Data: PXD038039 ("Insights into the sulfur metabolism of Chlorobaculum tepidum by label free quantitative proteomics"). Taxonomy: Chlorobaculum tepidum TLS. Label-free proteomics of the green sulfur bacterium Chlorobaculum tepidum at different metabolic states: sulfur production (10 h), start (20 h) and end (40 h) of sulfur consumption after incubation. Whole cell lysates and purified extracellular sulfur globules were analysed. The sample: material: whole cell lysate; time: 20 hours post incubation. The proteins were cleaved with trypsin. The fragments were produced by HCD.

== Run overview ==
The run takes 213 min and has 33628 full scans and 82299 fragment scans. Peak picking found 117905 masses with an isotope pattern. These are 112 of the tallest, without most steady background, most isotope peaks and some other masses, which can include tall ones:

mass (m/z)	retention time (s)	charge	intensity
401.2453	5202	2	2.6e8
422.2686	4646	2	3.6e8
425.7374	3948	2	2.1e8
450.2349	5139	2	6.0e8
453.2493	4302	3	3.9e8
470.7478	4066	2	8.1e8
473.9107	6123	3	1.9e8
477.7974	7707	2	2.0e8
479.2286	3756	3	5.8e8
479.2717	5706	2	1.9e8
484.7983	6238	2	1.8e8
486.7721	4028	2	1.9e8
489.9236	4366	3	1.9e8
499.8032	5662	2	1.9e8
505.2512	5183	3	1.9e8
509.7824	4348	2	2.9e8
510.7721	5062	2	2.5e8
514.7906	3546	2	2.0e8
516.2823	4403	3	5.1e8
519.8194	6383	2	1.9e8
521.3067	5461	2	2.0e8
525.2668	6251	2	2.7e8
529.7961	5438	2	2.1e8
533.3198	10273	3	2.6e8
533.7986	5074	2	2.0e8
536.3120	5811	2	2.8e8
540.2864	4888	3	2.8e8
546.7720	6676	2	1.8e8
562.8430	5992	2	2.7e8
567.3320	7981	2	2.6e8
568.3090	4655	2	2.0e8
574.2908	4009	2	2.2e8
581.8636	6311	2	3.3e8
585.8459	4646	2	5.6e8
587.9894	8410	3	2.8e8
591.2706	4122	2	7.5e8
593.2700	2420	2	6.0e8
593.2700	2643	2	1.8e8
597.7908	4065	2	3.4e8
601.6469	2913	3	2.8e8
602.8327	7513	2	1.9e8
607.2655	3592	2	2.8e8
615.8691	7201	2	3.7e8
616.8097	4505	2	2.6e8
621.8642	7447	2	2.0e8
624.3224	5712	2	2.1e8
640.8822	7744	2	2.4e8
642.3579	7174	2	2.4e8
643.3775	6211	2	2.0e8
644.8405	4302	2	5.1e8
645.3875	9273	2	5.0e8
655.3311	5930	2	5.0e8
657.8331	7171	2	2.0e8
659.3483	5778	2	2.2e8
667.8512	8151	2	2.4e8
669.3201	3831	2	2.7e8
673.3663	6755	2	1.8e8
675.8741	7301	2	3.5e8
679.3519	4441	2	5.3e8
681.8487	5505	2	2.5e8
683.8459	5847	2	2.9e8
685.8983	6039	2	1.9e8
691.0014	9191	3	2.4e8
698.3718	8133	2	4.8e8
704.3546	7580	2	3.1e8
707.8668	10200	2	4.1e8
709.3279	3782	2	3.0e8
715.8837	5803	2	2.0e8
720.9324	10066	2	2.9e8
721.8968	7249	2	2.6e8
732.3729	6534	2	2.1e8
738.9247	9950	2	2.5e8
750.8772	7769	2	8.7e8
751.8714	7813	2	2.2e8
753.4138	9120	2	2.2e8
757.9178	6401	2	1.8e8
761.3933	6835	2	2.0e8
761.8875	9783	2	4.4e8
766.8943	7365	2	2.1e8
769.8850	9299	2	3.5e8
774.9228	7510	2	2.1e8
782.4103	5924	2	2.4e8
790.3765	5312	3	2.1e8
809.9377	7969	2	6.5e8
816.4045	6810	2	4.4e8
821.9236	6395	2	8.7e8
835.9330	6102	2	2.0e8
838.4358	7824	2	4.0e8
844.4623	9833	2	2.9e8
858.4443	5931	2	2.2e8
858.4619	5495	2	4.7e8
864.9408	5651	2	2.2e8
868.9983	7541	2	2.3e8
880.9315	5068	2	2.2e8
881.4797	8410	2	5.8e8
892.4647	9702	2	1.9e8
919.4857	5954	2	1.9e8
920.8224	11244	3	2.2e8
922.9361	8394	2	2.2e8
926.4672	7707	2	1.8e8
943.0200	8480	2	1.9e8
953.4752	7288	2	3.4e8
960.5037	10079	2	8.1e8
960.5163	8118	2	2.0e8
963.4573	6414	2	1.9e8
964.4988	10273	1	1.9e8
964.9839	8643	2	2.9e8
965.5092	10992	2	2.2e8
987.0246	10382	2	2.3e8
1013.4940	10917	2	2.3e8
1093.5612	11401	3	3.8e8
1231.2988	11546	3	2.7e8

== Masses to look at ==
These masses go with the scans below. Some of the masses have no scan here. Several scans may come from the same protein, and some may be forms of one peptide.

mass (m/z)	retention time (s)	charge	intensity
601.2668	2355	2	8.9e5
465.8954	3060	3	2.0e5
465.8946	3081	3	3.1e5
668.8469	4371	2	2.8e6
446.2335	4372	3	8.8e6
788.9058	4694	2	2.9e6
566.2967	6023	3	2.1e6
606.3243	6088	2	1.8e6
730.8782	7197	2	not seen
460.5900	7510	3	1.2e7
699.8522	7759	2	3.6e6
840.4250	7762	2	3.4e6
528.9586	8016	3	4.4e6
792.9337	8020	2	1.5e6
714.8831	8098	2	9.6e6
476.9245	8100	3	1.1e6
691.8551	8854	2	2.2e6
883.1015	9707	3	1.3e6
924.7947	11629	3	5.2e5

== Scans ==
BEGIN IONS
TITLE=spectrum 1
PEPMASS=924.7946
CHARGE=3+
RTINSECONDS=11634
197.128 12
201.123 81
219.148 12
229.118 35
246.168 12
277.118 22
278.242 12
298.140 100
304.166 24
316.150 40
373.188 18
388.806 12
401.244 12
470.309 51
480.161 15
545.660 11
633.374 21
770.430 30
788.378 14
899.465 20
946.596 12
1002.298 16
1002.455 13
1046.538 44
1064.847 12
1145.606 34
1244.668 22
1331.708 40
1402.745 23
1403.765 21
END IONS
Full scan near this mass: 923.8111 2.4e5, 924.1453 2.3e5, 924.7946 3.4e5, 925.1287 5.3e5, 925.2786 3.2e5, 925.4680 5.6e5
Marked peaks:
ion	m/z
y(4)	470.309
y(5) +Y	633.374
y(6) +H	770.430
y(7) +E	899.465
y(8) +F	1046.538
y(9) +V	1145.606
y(10) +V	1244.668
y(11) +S	1331.708
y(12) +A	1402.745
b(2) +DI	229.118
b(3) +S	316.150
b(3)-18	298.140
a(2)	201.123
internal PV	197.128
internal FE	277.118
internal VFG	304.166
Leading candidate: DISVFGVFENDFASVVFEHYPVVR
Confidence in the match: 0.90
From: 4-diphosphocytidyl-2-C-methyl-D-erythritol kinase (ispE, Q8KCC7)

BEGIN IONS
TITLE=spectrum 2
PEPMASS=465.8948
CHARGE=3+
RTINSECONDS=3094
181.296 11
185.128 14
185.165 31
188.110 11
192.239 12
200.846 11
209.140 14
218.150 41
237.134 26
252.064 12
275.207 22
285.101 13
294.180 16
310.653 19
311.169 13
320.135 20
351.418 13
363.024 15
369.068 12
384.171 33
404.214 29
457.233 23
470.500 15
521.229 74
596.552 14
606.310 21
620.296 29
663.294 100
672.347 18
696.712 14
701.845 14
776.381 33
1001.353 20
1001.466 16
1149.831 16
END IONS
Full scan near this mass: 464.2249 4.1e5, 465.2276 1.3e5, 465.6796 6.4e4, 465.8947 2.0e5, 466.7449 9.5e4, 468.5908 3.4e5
Marked peaks:
ion	m/z
y(2) +AK	218.150
y(4) +GE	404.214
y(7) +SGD	663.294
y(8) +I	776.381
b(2) +M[Oxidation]H	285.101
b(3) +V	384.171
b(4) +H	521.229
b(5) +V	620.296
b(5)^2	310.653
b(4)-64	457.233
internal HV-28	209.140
internal HV	237.134
Leading candidate: M[Oxidation]HVHVISGDGEAK
Confidence in the match: 0.99
From: DUF4160 domain-containing protein (CT1927, Q8KB63)

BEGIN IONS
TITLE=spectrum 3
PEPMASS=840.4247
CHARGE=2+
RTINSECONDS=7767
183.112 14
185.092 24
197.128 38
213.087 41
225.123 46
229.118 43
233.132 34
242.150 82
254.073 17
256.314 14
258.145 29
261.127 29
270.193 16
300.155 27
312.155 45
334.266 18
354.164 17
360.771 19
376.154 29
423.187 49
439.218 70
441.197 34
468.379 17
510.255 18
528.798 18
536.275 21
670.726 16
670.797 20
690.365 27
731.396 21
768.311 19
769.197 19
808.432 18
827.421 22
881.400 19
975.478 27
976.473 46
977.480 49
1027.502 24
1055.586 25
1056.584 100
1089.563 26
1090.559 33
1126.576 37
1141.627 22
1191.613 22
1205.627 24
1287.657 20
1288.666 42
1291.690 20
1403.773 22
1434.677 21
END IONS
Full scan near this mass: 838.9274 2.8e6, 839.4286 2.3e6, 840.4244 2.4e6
Marked peaks:
ion	m/z
y(6)	690.365
y(7) +H	827.421
y(9) +EA	1027.502
y(10) +V	1126.576
b(2) +[Gln->pyro-Glu]-QI	225.123
b(3) +E	354.164
b(4) +S	441.197
b(13)	1434.677
b(4)-18	423.187
b(5)-18	536.275
a(2)	197.128
internal VEA	300.155
Leading candidate: [Gln->pyro-Glu]-QIESIVEAHSDELVK
Confidence in the match: 0.99
From: DUF4160 domain-containing protein (CT1927, Q8KB63)

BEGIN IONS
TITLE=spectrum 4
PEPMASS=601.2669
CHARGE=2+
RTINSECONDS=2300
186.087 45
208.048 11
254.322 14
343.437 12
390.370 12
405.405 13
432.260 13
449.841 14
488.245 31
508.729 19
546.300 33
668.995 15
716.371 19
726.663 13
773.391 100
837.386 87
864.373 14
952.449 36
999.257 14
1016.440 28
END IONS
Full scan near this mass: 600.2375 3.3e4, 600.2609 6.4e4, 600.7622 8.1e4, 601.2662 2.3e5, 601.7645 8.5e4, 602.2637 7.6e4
Marked peaks: no ion series assigned
Leading candidate: no confident match

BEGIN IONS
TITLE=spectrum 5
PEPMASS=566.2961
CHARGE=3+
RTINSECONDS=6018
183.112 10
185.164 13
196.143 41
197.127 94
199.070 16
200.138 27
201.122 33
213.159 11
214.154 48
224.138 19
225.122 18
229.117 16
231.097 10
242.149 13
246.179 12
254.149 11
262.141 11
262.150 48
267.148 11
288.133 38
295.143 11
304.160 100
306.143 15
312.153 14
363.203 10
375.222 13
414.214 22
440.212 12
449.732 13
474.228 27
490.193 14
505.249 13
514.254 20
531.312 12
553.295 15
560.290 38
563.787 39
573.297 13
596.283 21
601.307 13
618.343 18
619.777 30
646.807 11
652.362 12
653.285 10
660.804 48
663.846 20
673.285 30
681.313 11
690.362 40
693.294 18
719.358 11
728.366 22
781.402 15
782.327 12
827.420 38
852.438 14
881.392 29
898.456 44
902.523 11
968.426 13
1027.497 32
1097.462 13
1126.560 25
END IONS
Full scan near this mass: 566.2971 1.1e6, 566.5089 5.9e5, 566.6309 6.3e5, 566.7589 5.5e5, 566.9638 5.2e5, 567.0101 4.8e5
Against scan 3, this peptide measures about 17.03 Da heavier. Recurring here: that scan's y(6), y(7), y(9) and y(10). Moved by the same mass: that scan's b(2) to 242.149.
Marked peaks:
ion	m/z
y(2) +VK	246.179
y(6)	690.362
y(7) +H	827.420
y(7)^2	414.214
y(8) +A	898.456
y(8)^2	449.732
y(9) +E	1027.497
y(9)^2	514.254
y(10) +V	1126.560
y(10)^2	563.787
y(12)^2 +SI	663.846
y(13)^2 +E	728.366
b(2) +QI	242.149
y(9)-18^2	505.249
y(13)-18^2	719.358
b(2)-18	224.138
b(2)-17	225.122
b(4)-18	440.212
b(5)-18	553.295
b(6)-18	652.362
b(7)-18	781.402
b(8)-18	852.438
b(11)-18^2	596.283
b(12)-18^2	660.804
a(2)	214.154
precursor-18^3	560.290
internal SI-18	183.112
internal IV-28	185.164
internal SI	201.122
internal IV	213.159
internal VE	229.117
Leading candidate: QIESIVEAHSDELVK
Confidence in the match: 0.99
From: DUF4160 domain-containing protein (CT1927, Q8KB63)

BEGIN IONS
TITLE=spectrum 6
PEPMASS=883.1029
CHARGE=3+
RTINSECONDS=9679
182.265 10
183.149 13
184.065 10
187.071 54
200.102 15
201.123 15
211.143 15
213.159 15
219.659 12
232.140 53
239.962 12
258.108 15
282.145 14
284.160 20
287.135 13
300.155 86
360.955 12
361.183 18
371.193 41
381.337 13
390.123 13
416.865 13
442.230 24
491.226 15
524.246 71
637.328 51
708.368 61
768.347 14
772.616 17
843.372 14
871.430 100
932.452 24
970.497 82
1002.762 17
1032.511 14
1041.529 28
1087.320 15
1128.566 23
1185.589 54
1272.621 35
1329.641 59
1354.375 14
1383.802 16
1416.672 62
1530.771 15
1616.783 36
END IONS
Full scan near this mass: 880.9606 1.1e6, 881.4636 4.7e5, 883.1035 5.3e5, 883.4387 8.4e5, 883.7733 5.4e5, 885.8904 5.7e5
Marked peaks:
ion	m/z
y(2) +GR	232.140
y(3) +E	361.183
y(4) +Y	524.246
y(5) +L	637.328
y(6) +A	708.368
y(7) +Y	871.430
y(8) +V	970.497
y(9) +A	1041.529
y(10) +S	1128.566
y(11) +G	1185.589
y(12) +S	1272.621
y(13) +G	1329.641
y(14) +S	1416.672
y(16) +SL	1616.783
b(2) +DA	187.071
b(3) +L	300.155
b(4) +A	371.193
b(5) +A	442.230
b(10)	932.452
b(3)-18	282.145
b(9)-17	768.347
internal AQ	200.102
internal SL	201.123
internal AASG	287.135
Leading candidate: DALAASGAQFVSLSGSGSAVYALYEGR
Confidence in the match: 0.99
From: 4-diphosphocytidyl-2-C-methyl-D-erythritol kinase (ispE, Q8KCC7)

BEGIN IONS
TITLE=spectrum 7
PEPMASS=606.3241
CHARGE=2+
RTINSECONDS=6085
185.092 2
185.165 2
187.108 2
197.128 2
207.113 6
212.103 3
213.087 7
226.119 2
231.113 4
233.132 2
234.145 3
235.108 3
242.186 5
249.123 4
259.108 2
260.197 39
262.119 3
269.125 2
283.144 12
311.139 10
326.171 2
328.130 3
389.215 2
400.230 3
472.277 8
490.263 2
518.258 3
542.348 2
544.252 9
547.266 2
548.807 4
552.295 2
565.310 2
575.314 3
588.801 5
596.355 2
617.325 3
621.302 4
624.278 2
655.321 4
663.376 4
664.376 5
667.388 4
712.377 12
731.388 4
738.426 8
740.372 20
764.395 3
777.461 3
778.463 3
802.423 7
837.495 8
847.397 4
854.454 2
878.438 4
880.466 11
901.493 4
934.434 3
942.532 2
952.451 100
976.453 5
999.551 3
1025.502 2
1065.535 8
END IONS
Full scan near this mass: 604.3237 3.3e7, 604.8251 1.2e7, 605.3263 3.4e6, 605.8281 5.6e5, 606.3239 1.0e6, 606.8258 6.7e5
Marked peaks:
ion	m/z
y(2) +LK	260.197
y(4) +PD	472.277
b(2) +[Gln->pyro-Glu]-QF	259.108
b(4) +ER	544.252
b(6) +PV	740.372
b(8) +PD	952.451
b(9) +L	1065.535
y(2)-18	242.186
b(5)-17	624.278
b(8)-18	934.434
a(2)	231.113
a(6)	712.377
internal PD-28	185.092
internal PV	197.128
internal PD	213.087
internal PDL	326.171
Leading candidate: [Gln->pyro-Glu]-QFERPVPDLK
Confidence in the match: 0.99
From: 4-diphosphocytidyl-2-C-methyl-D-erythritol kinase (ispE, Q8KCC7)
Likely interfering peptide: VSFNFVEQGGK, charge 2, m/z 606.31; its peaks: b(2) 187.108, y(4) 389.215, y(5) 518.258, y(6) 617.325, y(7) 764.395, y(8) 878.438, y(9) 1025.502

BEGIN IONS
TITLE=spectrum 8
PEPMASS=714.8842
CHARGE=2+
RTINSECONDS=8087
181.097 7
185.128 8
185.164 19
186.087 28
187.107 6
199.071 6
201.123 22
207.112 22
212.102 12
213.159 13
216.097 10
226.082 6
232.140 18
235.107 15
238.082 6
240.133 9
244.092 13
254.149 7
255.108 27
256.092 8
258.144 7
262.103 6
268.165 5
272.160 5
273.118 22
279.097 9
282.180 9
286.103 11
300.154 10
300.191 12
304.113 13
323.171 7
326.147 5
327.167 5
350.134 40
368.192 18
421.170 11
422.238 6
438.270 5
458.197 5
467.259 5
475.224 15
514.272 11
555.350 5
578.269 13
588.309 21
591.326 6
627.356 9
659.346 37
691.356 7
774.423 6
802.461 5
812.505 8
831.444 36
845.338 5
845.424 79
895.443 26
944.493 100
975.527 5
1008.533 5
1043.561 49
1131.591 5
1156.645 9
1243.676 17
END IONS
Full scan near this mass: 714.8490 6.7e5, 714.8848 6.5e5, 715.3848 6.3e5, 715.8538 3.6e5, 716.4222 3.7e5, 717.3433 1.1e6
Marked peaks:
ion	m/z
y(2) +GR	232.140
y(4) +NE	475.224
y(5) +I	588.309
y(6) +A	659.346
y(7) +W	845.424
y(8) +V	944.493
y(9) +V	1043.561
y(10) +L	1156.645
y(11) +S	1243.676
b(2) +GQ	186.087
b(3) +S	273.118
y(4)-17	458.197
b(3)-18	255.108
b(3)-17	256.092
b(4)-18	368.192
b(5)-18	467.259
internal AI	185.128
internal LV-28	185.164
internal SL	201.123
internal LV	213.159
internal QS	216.097
internal NE-18	226.082
internal NE	244.092
internal SLV-18	282.180
internal SLV	300.191
Leading candidate: GQSLVVWAINEGR
Confidence in the match: 0.99
From: Glutamate synthase, small subunit (gltD-2, Q8KFC5)

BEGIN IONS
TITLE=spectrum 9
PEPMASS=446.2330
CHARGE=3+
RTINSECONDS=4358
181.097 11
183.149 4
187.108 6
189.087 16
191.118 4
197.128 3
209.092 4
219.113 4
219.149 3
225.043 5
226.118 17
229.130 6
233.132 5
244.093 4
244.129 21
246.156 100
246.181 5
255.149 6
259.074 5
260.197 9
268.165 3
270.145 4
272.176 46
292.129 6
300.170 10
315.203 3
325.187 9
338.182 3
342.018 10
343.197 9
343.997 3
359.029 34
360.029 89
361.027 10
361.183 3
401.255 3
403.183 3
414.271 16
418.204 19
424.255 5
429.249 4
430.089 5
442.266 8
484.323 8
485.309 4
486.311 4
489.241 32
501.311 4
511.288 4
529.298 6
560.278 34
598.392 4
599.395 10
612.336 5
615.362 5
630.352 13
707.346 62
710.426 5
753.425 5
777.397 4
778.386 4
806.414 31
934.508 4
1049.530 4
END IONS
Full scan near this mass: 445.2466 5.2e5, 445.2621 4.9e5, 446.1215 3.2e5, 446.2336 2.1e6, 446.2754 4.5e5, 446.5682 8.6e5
Marked peaks:
ion	m/z
y(2) +AR	246.156
y(3) +D	361.183
y(3)^2	181.097
y(4) +G	418.204
y(5) +A	489.241
y(6) +A	560.278
y(7) +F	707.346
y(8) +V	806.414
y(9) +K	934.508
y(10) +D	1049.530
b(2) +TS	189.087
b(4) +VD	403.183
b(6) +KV	630.352
y(2)-17	229.130
b(3)-18	270.145
b(6)-18	612.336
internal SV	187.108
internal FA-28	191.118
internal FA	219.113
internal AGD	244.093
internal DK	244.129
internal VDK	343.197
internal VDKV	442.266
Leading candidate: TSVDKVFAAGDAR
Confidence in the match: 0.99
From: Glutamate synthase, small subunit (gltD-2, Q8KFC5)

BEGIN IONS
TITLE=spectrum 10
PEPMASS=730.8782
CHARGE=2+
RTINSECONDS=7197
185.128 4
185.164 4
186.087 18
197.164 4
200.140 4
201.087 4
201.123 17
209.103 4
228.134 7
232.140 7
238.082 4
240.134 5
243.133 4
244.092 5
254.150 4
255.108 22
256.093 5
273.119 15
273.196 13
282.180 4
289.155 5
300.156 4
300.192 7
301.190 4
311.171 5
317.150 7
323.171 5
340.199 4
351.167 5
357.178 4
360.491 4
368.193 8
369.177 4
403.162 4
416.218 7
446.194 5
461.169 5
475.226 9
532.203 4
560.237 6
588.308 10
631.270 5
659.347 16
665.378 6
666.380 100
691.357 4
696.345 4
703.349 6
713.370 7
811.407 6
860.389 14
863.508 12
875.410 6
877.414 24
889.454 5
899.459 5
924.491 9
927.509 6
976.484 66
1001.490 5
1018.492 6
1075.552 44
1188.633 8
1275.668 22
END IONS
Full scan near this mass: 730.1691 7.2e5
Relative to scan 8, the neutral mass is about 31.99 Da heavier. Shared peaks include that scan's b(2), b(3), y(2), y(4), y(5) and y(6). Moved by the same mass: that scan's y(7) to 877.414, y(8) to 976.484, y(9) to 1075.552, y(10) to 1188.633, y(11) to 1275.668.
Marked peaks:
ion	m/z
y(2) +GR	232.140
y(4) +NE	475.226
y(5) +I	588.308
y(6) +A	659.347
y(7) +W[Dioxidation]	877.414
y(8) +V	976.484
y(9) +V	1075.552
y(10) +L	1188.633
y(11) +S	1275.668
b(2) +GQ	186.087
b(3) +S	273.119
y(7)-17	860.389
b(3)-18	255.108
b(3)-17	256.093
b(4)-18	368.193
b(4)-17	369.177
internal AI	185.128
internal IN-28	200.140
internal SL	201.123
internal IN	228.134
internal NE	244.092
internal SLV-18	282.180
internal SLV	300.192
internal INE	357.178
Leading candidate: GQSLVVW[Dioxidation]AINEGR
Confidence in the match: 0.90
From: Glutamate synthase, small subunit (gltD-2, Q8KFC5)

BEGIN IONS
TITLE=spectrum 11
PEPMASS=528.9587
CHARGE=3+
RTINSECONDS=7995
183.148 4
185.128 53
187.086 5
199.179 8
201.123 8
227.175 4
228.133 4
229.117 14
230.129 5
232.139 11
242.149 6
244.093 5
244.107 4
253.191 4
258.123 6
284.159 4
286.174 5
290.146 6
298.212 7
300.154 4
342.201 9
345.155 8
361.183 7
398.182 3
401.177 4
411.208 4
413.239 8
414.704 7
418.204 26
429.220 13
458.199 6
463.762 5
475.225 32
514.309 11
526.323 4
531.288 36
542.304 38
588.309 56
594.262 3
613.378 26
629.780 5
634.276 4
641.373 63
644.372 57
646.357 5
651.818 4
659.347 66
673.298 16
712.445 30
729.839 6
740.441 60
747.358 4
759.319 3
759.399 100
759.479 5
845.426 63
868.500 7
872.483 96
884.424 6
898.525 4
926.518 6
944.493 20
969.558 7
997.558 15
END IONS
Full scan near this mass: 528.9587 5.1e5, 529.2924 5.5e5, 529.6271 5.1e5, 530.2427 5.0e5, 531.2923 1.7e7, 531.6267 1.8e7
Compared with scan 8, this peptide measures about 156.10 Da heavier. The peaks in common include that scan's y(2), y(4), y(5), y(6), y(7) and y(8). Moved by the same mass: scan 8's b(3) to 429.220 (b(4) here).
Marked peaks:
ion	m/z
y(2) +GR	232.139
y(3) +E	361.183
y(4) +N	475.225
y(5) +I	588.309
y(6) +A	659.347
y(7) +W	845.426
y(8) +V	944.493
b(4)	429.220
b(5) +L	542.304
b(6) +V	641.373
b(7) +V	740.441
b(8) +W	926.518
b(8)^2	463.762
b(9) +A	997.558
y(4)-17	458.199
y(7)-17^2	414.704
b(4)-18	411.208
a(5)	514.309
a(6)	613.378
a(7)	712.445
a(8)	898.525
a(9)	969.558
internal AI	185.128
internal SL	201.123
internal IN	228.133
internal WA-28	230.129
internal NE	244.093
internal WA	258.123
Leading candidate: RGQSLVVWAINEGR
Confidence in the match: 0.99
From: Glutamate synthase, small subunit (gltD-2, Q8KFC5)
Likely interfering peptide: VAIFSLAHLSENER, charge 3, m/z 529.28; its peaks: y(3) 418.204, y(5) 634.276, y(6) 747.358, y(7) 884.424

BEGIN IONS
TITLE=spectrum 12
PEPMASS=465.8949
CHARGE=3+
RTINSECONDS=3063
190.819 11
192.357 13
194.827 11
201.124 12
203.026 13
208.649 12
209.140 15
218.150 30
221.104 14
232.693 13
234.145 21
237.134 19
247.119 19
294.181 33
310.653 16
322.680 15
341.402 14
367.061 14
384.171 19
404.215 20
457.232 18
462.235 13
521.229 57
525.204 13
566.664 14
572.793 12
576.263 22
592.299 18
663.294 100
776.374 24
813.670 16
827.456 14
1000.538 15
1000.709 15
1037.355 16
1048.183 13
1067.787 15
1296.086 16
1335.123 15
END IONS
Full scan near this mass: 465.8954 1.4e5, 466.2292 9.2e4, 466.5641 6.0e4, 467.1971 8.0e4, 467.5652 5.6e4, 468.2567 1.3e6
The same precursor as scan 2. Shared peaks include scan 2's b(3), b(4), b(5)^2, y(2), y(4), y(7) and y(8).
Marked peaks:
ion	m/z
y(2) +AK	218.150
y(4) +GE	404.215
y(6) +GD	576.263
y(7) +S	663.294
y(8) +I	776.374
b(3) +M[Oxidation]HV	384.171
b(4) +H	521.229
b(5)^2 +V	310.653
y(2)-17	201.124
b(2)-64	221.104
b(4)-64	457.232
Leading candidate: M[Oxidation]HVHVISGDGEAK
Confidence in the match: 0.99
From: DUF4160 domain-containing protein (CT1927, Q8KB63)

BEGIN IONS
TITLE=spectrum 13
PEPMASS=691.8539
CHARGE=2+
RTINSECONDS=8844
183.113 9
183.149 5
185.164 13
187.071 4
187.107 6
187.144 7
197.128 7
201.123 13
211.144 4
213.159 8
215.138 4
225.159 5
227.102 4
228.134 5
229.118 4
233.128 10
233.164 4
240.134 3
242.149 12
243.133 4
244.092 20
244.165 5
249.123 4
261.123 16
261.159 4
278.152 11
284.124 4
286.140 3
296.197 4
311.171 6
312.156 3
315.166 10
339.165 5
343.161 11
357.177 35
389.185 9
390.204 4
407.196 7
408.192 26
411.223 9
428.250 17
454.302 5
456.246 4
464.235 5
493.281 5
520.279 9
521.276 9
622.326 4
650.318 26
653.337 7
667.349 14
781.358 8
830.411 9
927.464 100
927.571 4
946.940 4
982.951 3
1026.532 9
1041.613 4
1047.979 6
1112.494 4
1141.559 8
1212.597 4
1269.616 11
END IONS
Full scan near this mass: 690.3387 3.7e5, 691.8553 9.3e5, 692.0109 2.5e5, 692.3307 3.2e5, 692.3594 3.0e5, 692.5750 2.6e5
Marked peaks:
ion	m/z
y(2) +MK	278.152
y(3) +E	407.196
y(4) +L	520.279
y(5) +F	667.349
y(6) +Y	830.411
y(7) +P	927.464
y(7)^2	464.235
y(8) +V	1026.532
y(9) +D	1141.559
y(10) +A	1212.597
y(11) +G	1269.616
b(3) +LGA	242.149
b(4) +D	357.177
b(5) +V	456.246
y(2)-17	261.123
y(3)-18	389.185
y(5)-17	650.318
b(4)-18	339.165
a(5)	428.250
internal AD	187.071
internal VP	197.128
internal LE-28	215.138
internal FL-28	233.164
internal LE	243.133
internal GAD	244.092
internal FL	261.159
internal ADV	286.140
internal DVP	312.156
internal GADV	343.161
internal FLE	390.204
internal PYF	408.192
internal PYFL	521.276
internal PYFLEM	781.358
Leading candidate: LGADVPYFLEMK
Confidence in the match: 0.99
From: 4-diphosphocytidyl-2-C-methyl-D-erythritol kinase (ispE, Q8KCC7)

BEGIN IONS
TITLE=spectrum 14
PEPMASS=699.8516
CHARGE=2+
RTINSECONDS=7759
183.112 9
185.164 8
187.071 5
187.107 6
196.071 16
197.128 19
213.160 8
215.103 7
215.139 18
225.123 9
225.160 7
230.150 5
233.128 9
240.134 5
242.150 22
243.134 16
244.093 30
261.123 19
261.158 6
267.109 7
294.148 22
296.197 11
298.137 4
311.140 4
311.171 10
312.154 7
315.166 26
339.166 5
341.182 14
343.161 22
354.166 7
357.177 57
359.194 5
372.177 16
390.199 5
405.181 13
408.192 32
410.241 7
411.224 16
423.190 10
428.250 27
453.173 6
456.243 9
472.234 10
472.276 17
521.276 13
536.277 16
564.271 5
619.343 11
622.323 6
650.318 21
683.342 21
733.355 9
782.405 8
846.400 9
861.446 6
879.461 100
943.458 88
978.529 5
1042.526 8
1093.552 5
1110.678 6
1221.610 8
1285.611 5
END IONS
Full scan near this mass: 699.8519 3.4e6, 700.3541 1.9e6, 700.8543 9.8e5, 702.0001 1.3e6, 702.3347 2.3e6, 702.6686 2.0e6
Relative to scan 13, the neutral mass is about 16.00 Da heavier. Shared peaks include scan 13's b(3), b(4) and b(5). Moved by the same mass: scan 13's y(2) to 294.148, y(3) to 423.190, y(4) to 536.277, y(5) to 683.342, y(6) to 846.400.
Marked peaks:
ion	m/z
y(2) +M[Oxidation]K	294.148
y(3) +E	423.190
y(4) +L	536.277
y(5) +F	683.342
y(6) +Y	846.400
y(7) +P	943.458
y(7)^2	472.234
y(8) +V	1042.526
y(11) +GAD	1285.611
b(3) +LGA	242.150
b(4) +D	357.177
b(5) +V	456.243
y(2)-64	230.150
y(3)-64	359.194
y(3)-18	405.181
y(4)-64	472.276
y(5)-64	619.343
y(6)-64	782.405
y(7)-64	879.461
y(8)-64	978.529
y(9)-64	1093.552
y(11)-64	1221.610
b(4)-18	339.166
a(5)	428.250
internal GAD	244.093
internal DVP	312.154
internal GADV	343.161
internal FLE	390.199
internal PYF	408.192
internal PYFL	521.276
internal PYFLE	650.318
Leading candidate: LGADVPYFLEM[Oxidation]K
Confidence in the match: 0.99
From: 4-diphosphocytidyl-2-C-methyl-D-erythritol kinase (ispE, Q8KCC7)

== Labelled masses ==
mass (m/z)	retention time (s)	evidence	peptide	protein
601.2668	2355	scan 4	unknown	-
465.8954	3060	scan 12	M[Oxidation]HVHVISGDGEAK	DUF4160 domain-containing protein (Q8KB63)
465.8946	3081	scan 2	M[Oxidation]HVHVISGDGEAK	DUF4160 domain-containing protein (Q8KB63)
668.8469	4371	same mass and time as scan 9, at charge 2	TSVDKVFAAGDAR	gltD-2
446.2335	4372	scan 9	TSVDKVFAAGDAR	gltD-2
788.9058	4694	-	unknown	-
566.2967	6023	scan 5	QIESIVEAHSDELVK	DUF4160 domain-containing protein (Q8KB63)
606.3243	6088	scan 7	[Gln->pyro-Glu]-QFERPVPDLK	ispE
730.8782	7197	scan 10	GQSLVVW[Dioxidation]AINEGR	gltD-2
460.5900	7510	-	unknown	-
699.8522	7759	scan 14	LGADVPYFLEM[Oxidation]K	ispE
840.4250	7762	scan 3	[Gln->pyro-Glu]-QIESIVEAHSDELVK	DUF4160 domain-containing protein (Q8KB63)
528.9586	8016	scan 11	RGQSLVVWAINEGR	gltD-2
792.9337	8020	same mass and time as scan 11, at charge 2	RGQSLVVWAINEGR	gltD-2
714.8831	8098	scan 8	GQSLVVWAINEGR	gltD-2
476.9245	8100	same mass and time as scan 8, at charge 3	GQSLVVWAINEGR	gltD-2
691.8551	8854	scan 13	LGADVPYFLEMK	ispE
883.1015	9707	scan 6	DALAASGAQFVSLSGSGSAVYALYEGR	ispE
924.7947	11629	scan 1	DISVFGVFENDFASVVFEHYPVVR	ispE

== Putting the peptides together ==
- Scans 1, 6, 7, 13 and 14: 4 peptides of 4-diphosphocytidyl-2-C-methyl-D-erythritol kinase (ispE, Q8KCC7). These scans cover residues 132-143, 187-196, 207-230 and 234-260 of its 286 residues.
- Scans 2, 3, 5 and 12: 2 peptides of DUF4160 domain-containing protein (CT1927, Q8KB63). These scans cover residues 23-35 and 57-71 of its 79 residues.
- Scans 8, 9, 10 and 11: 3 peptides of Glutamate synthase, small subunit (gltD-2, Q8KFC5). These scans cover residues 447-473 of its 490 residues.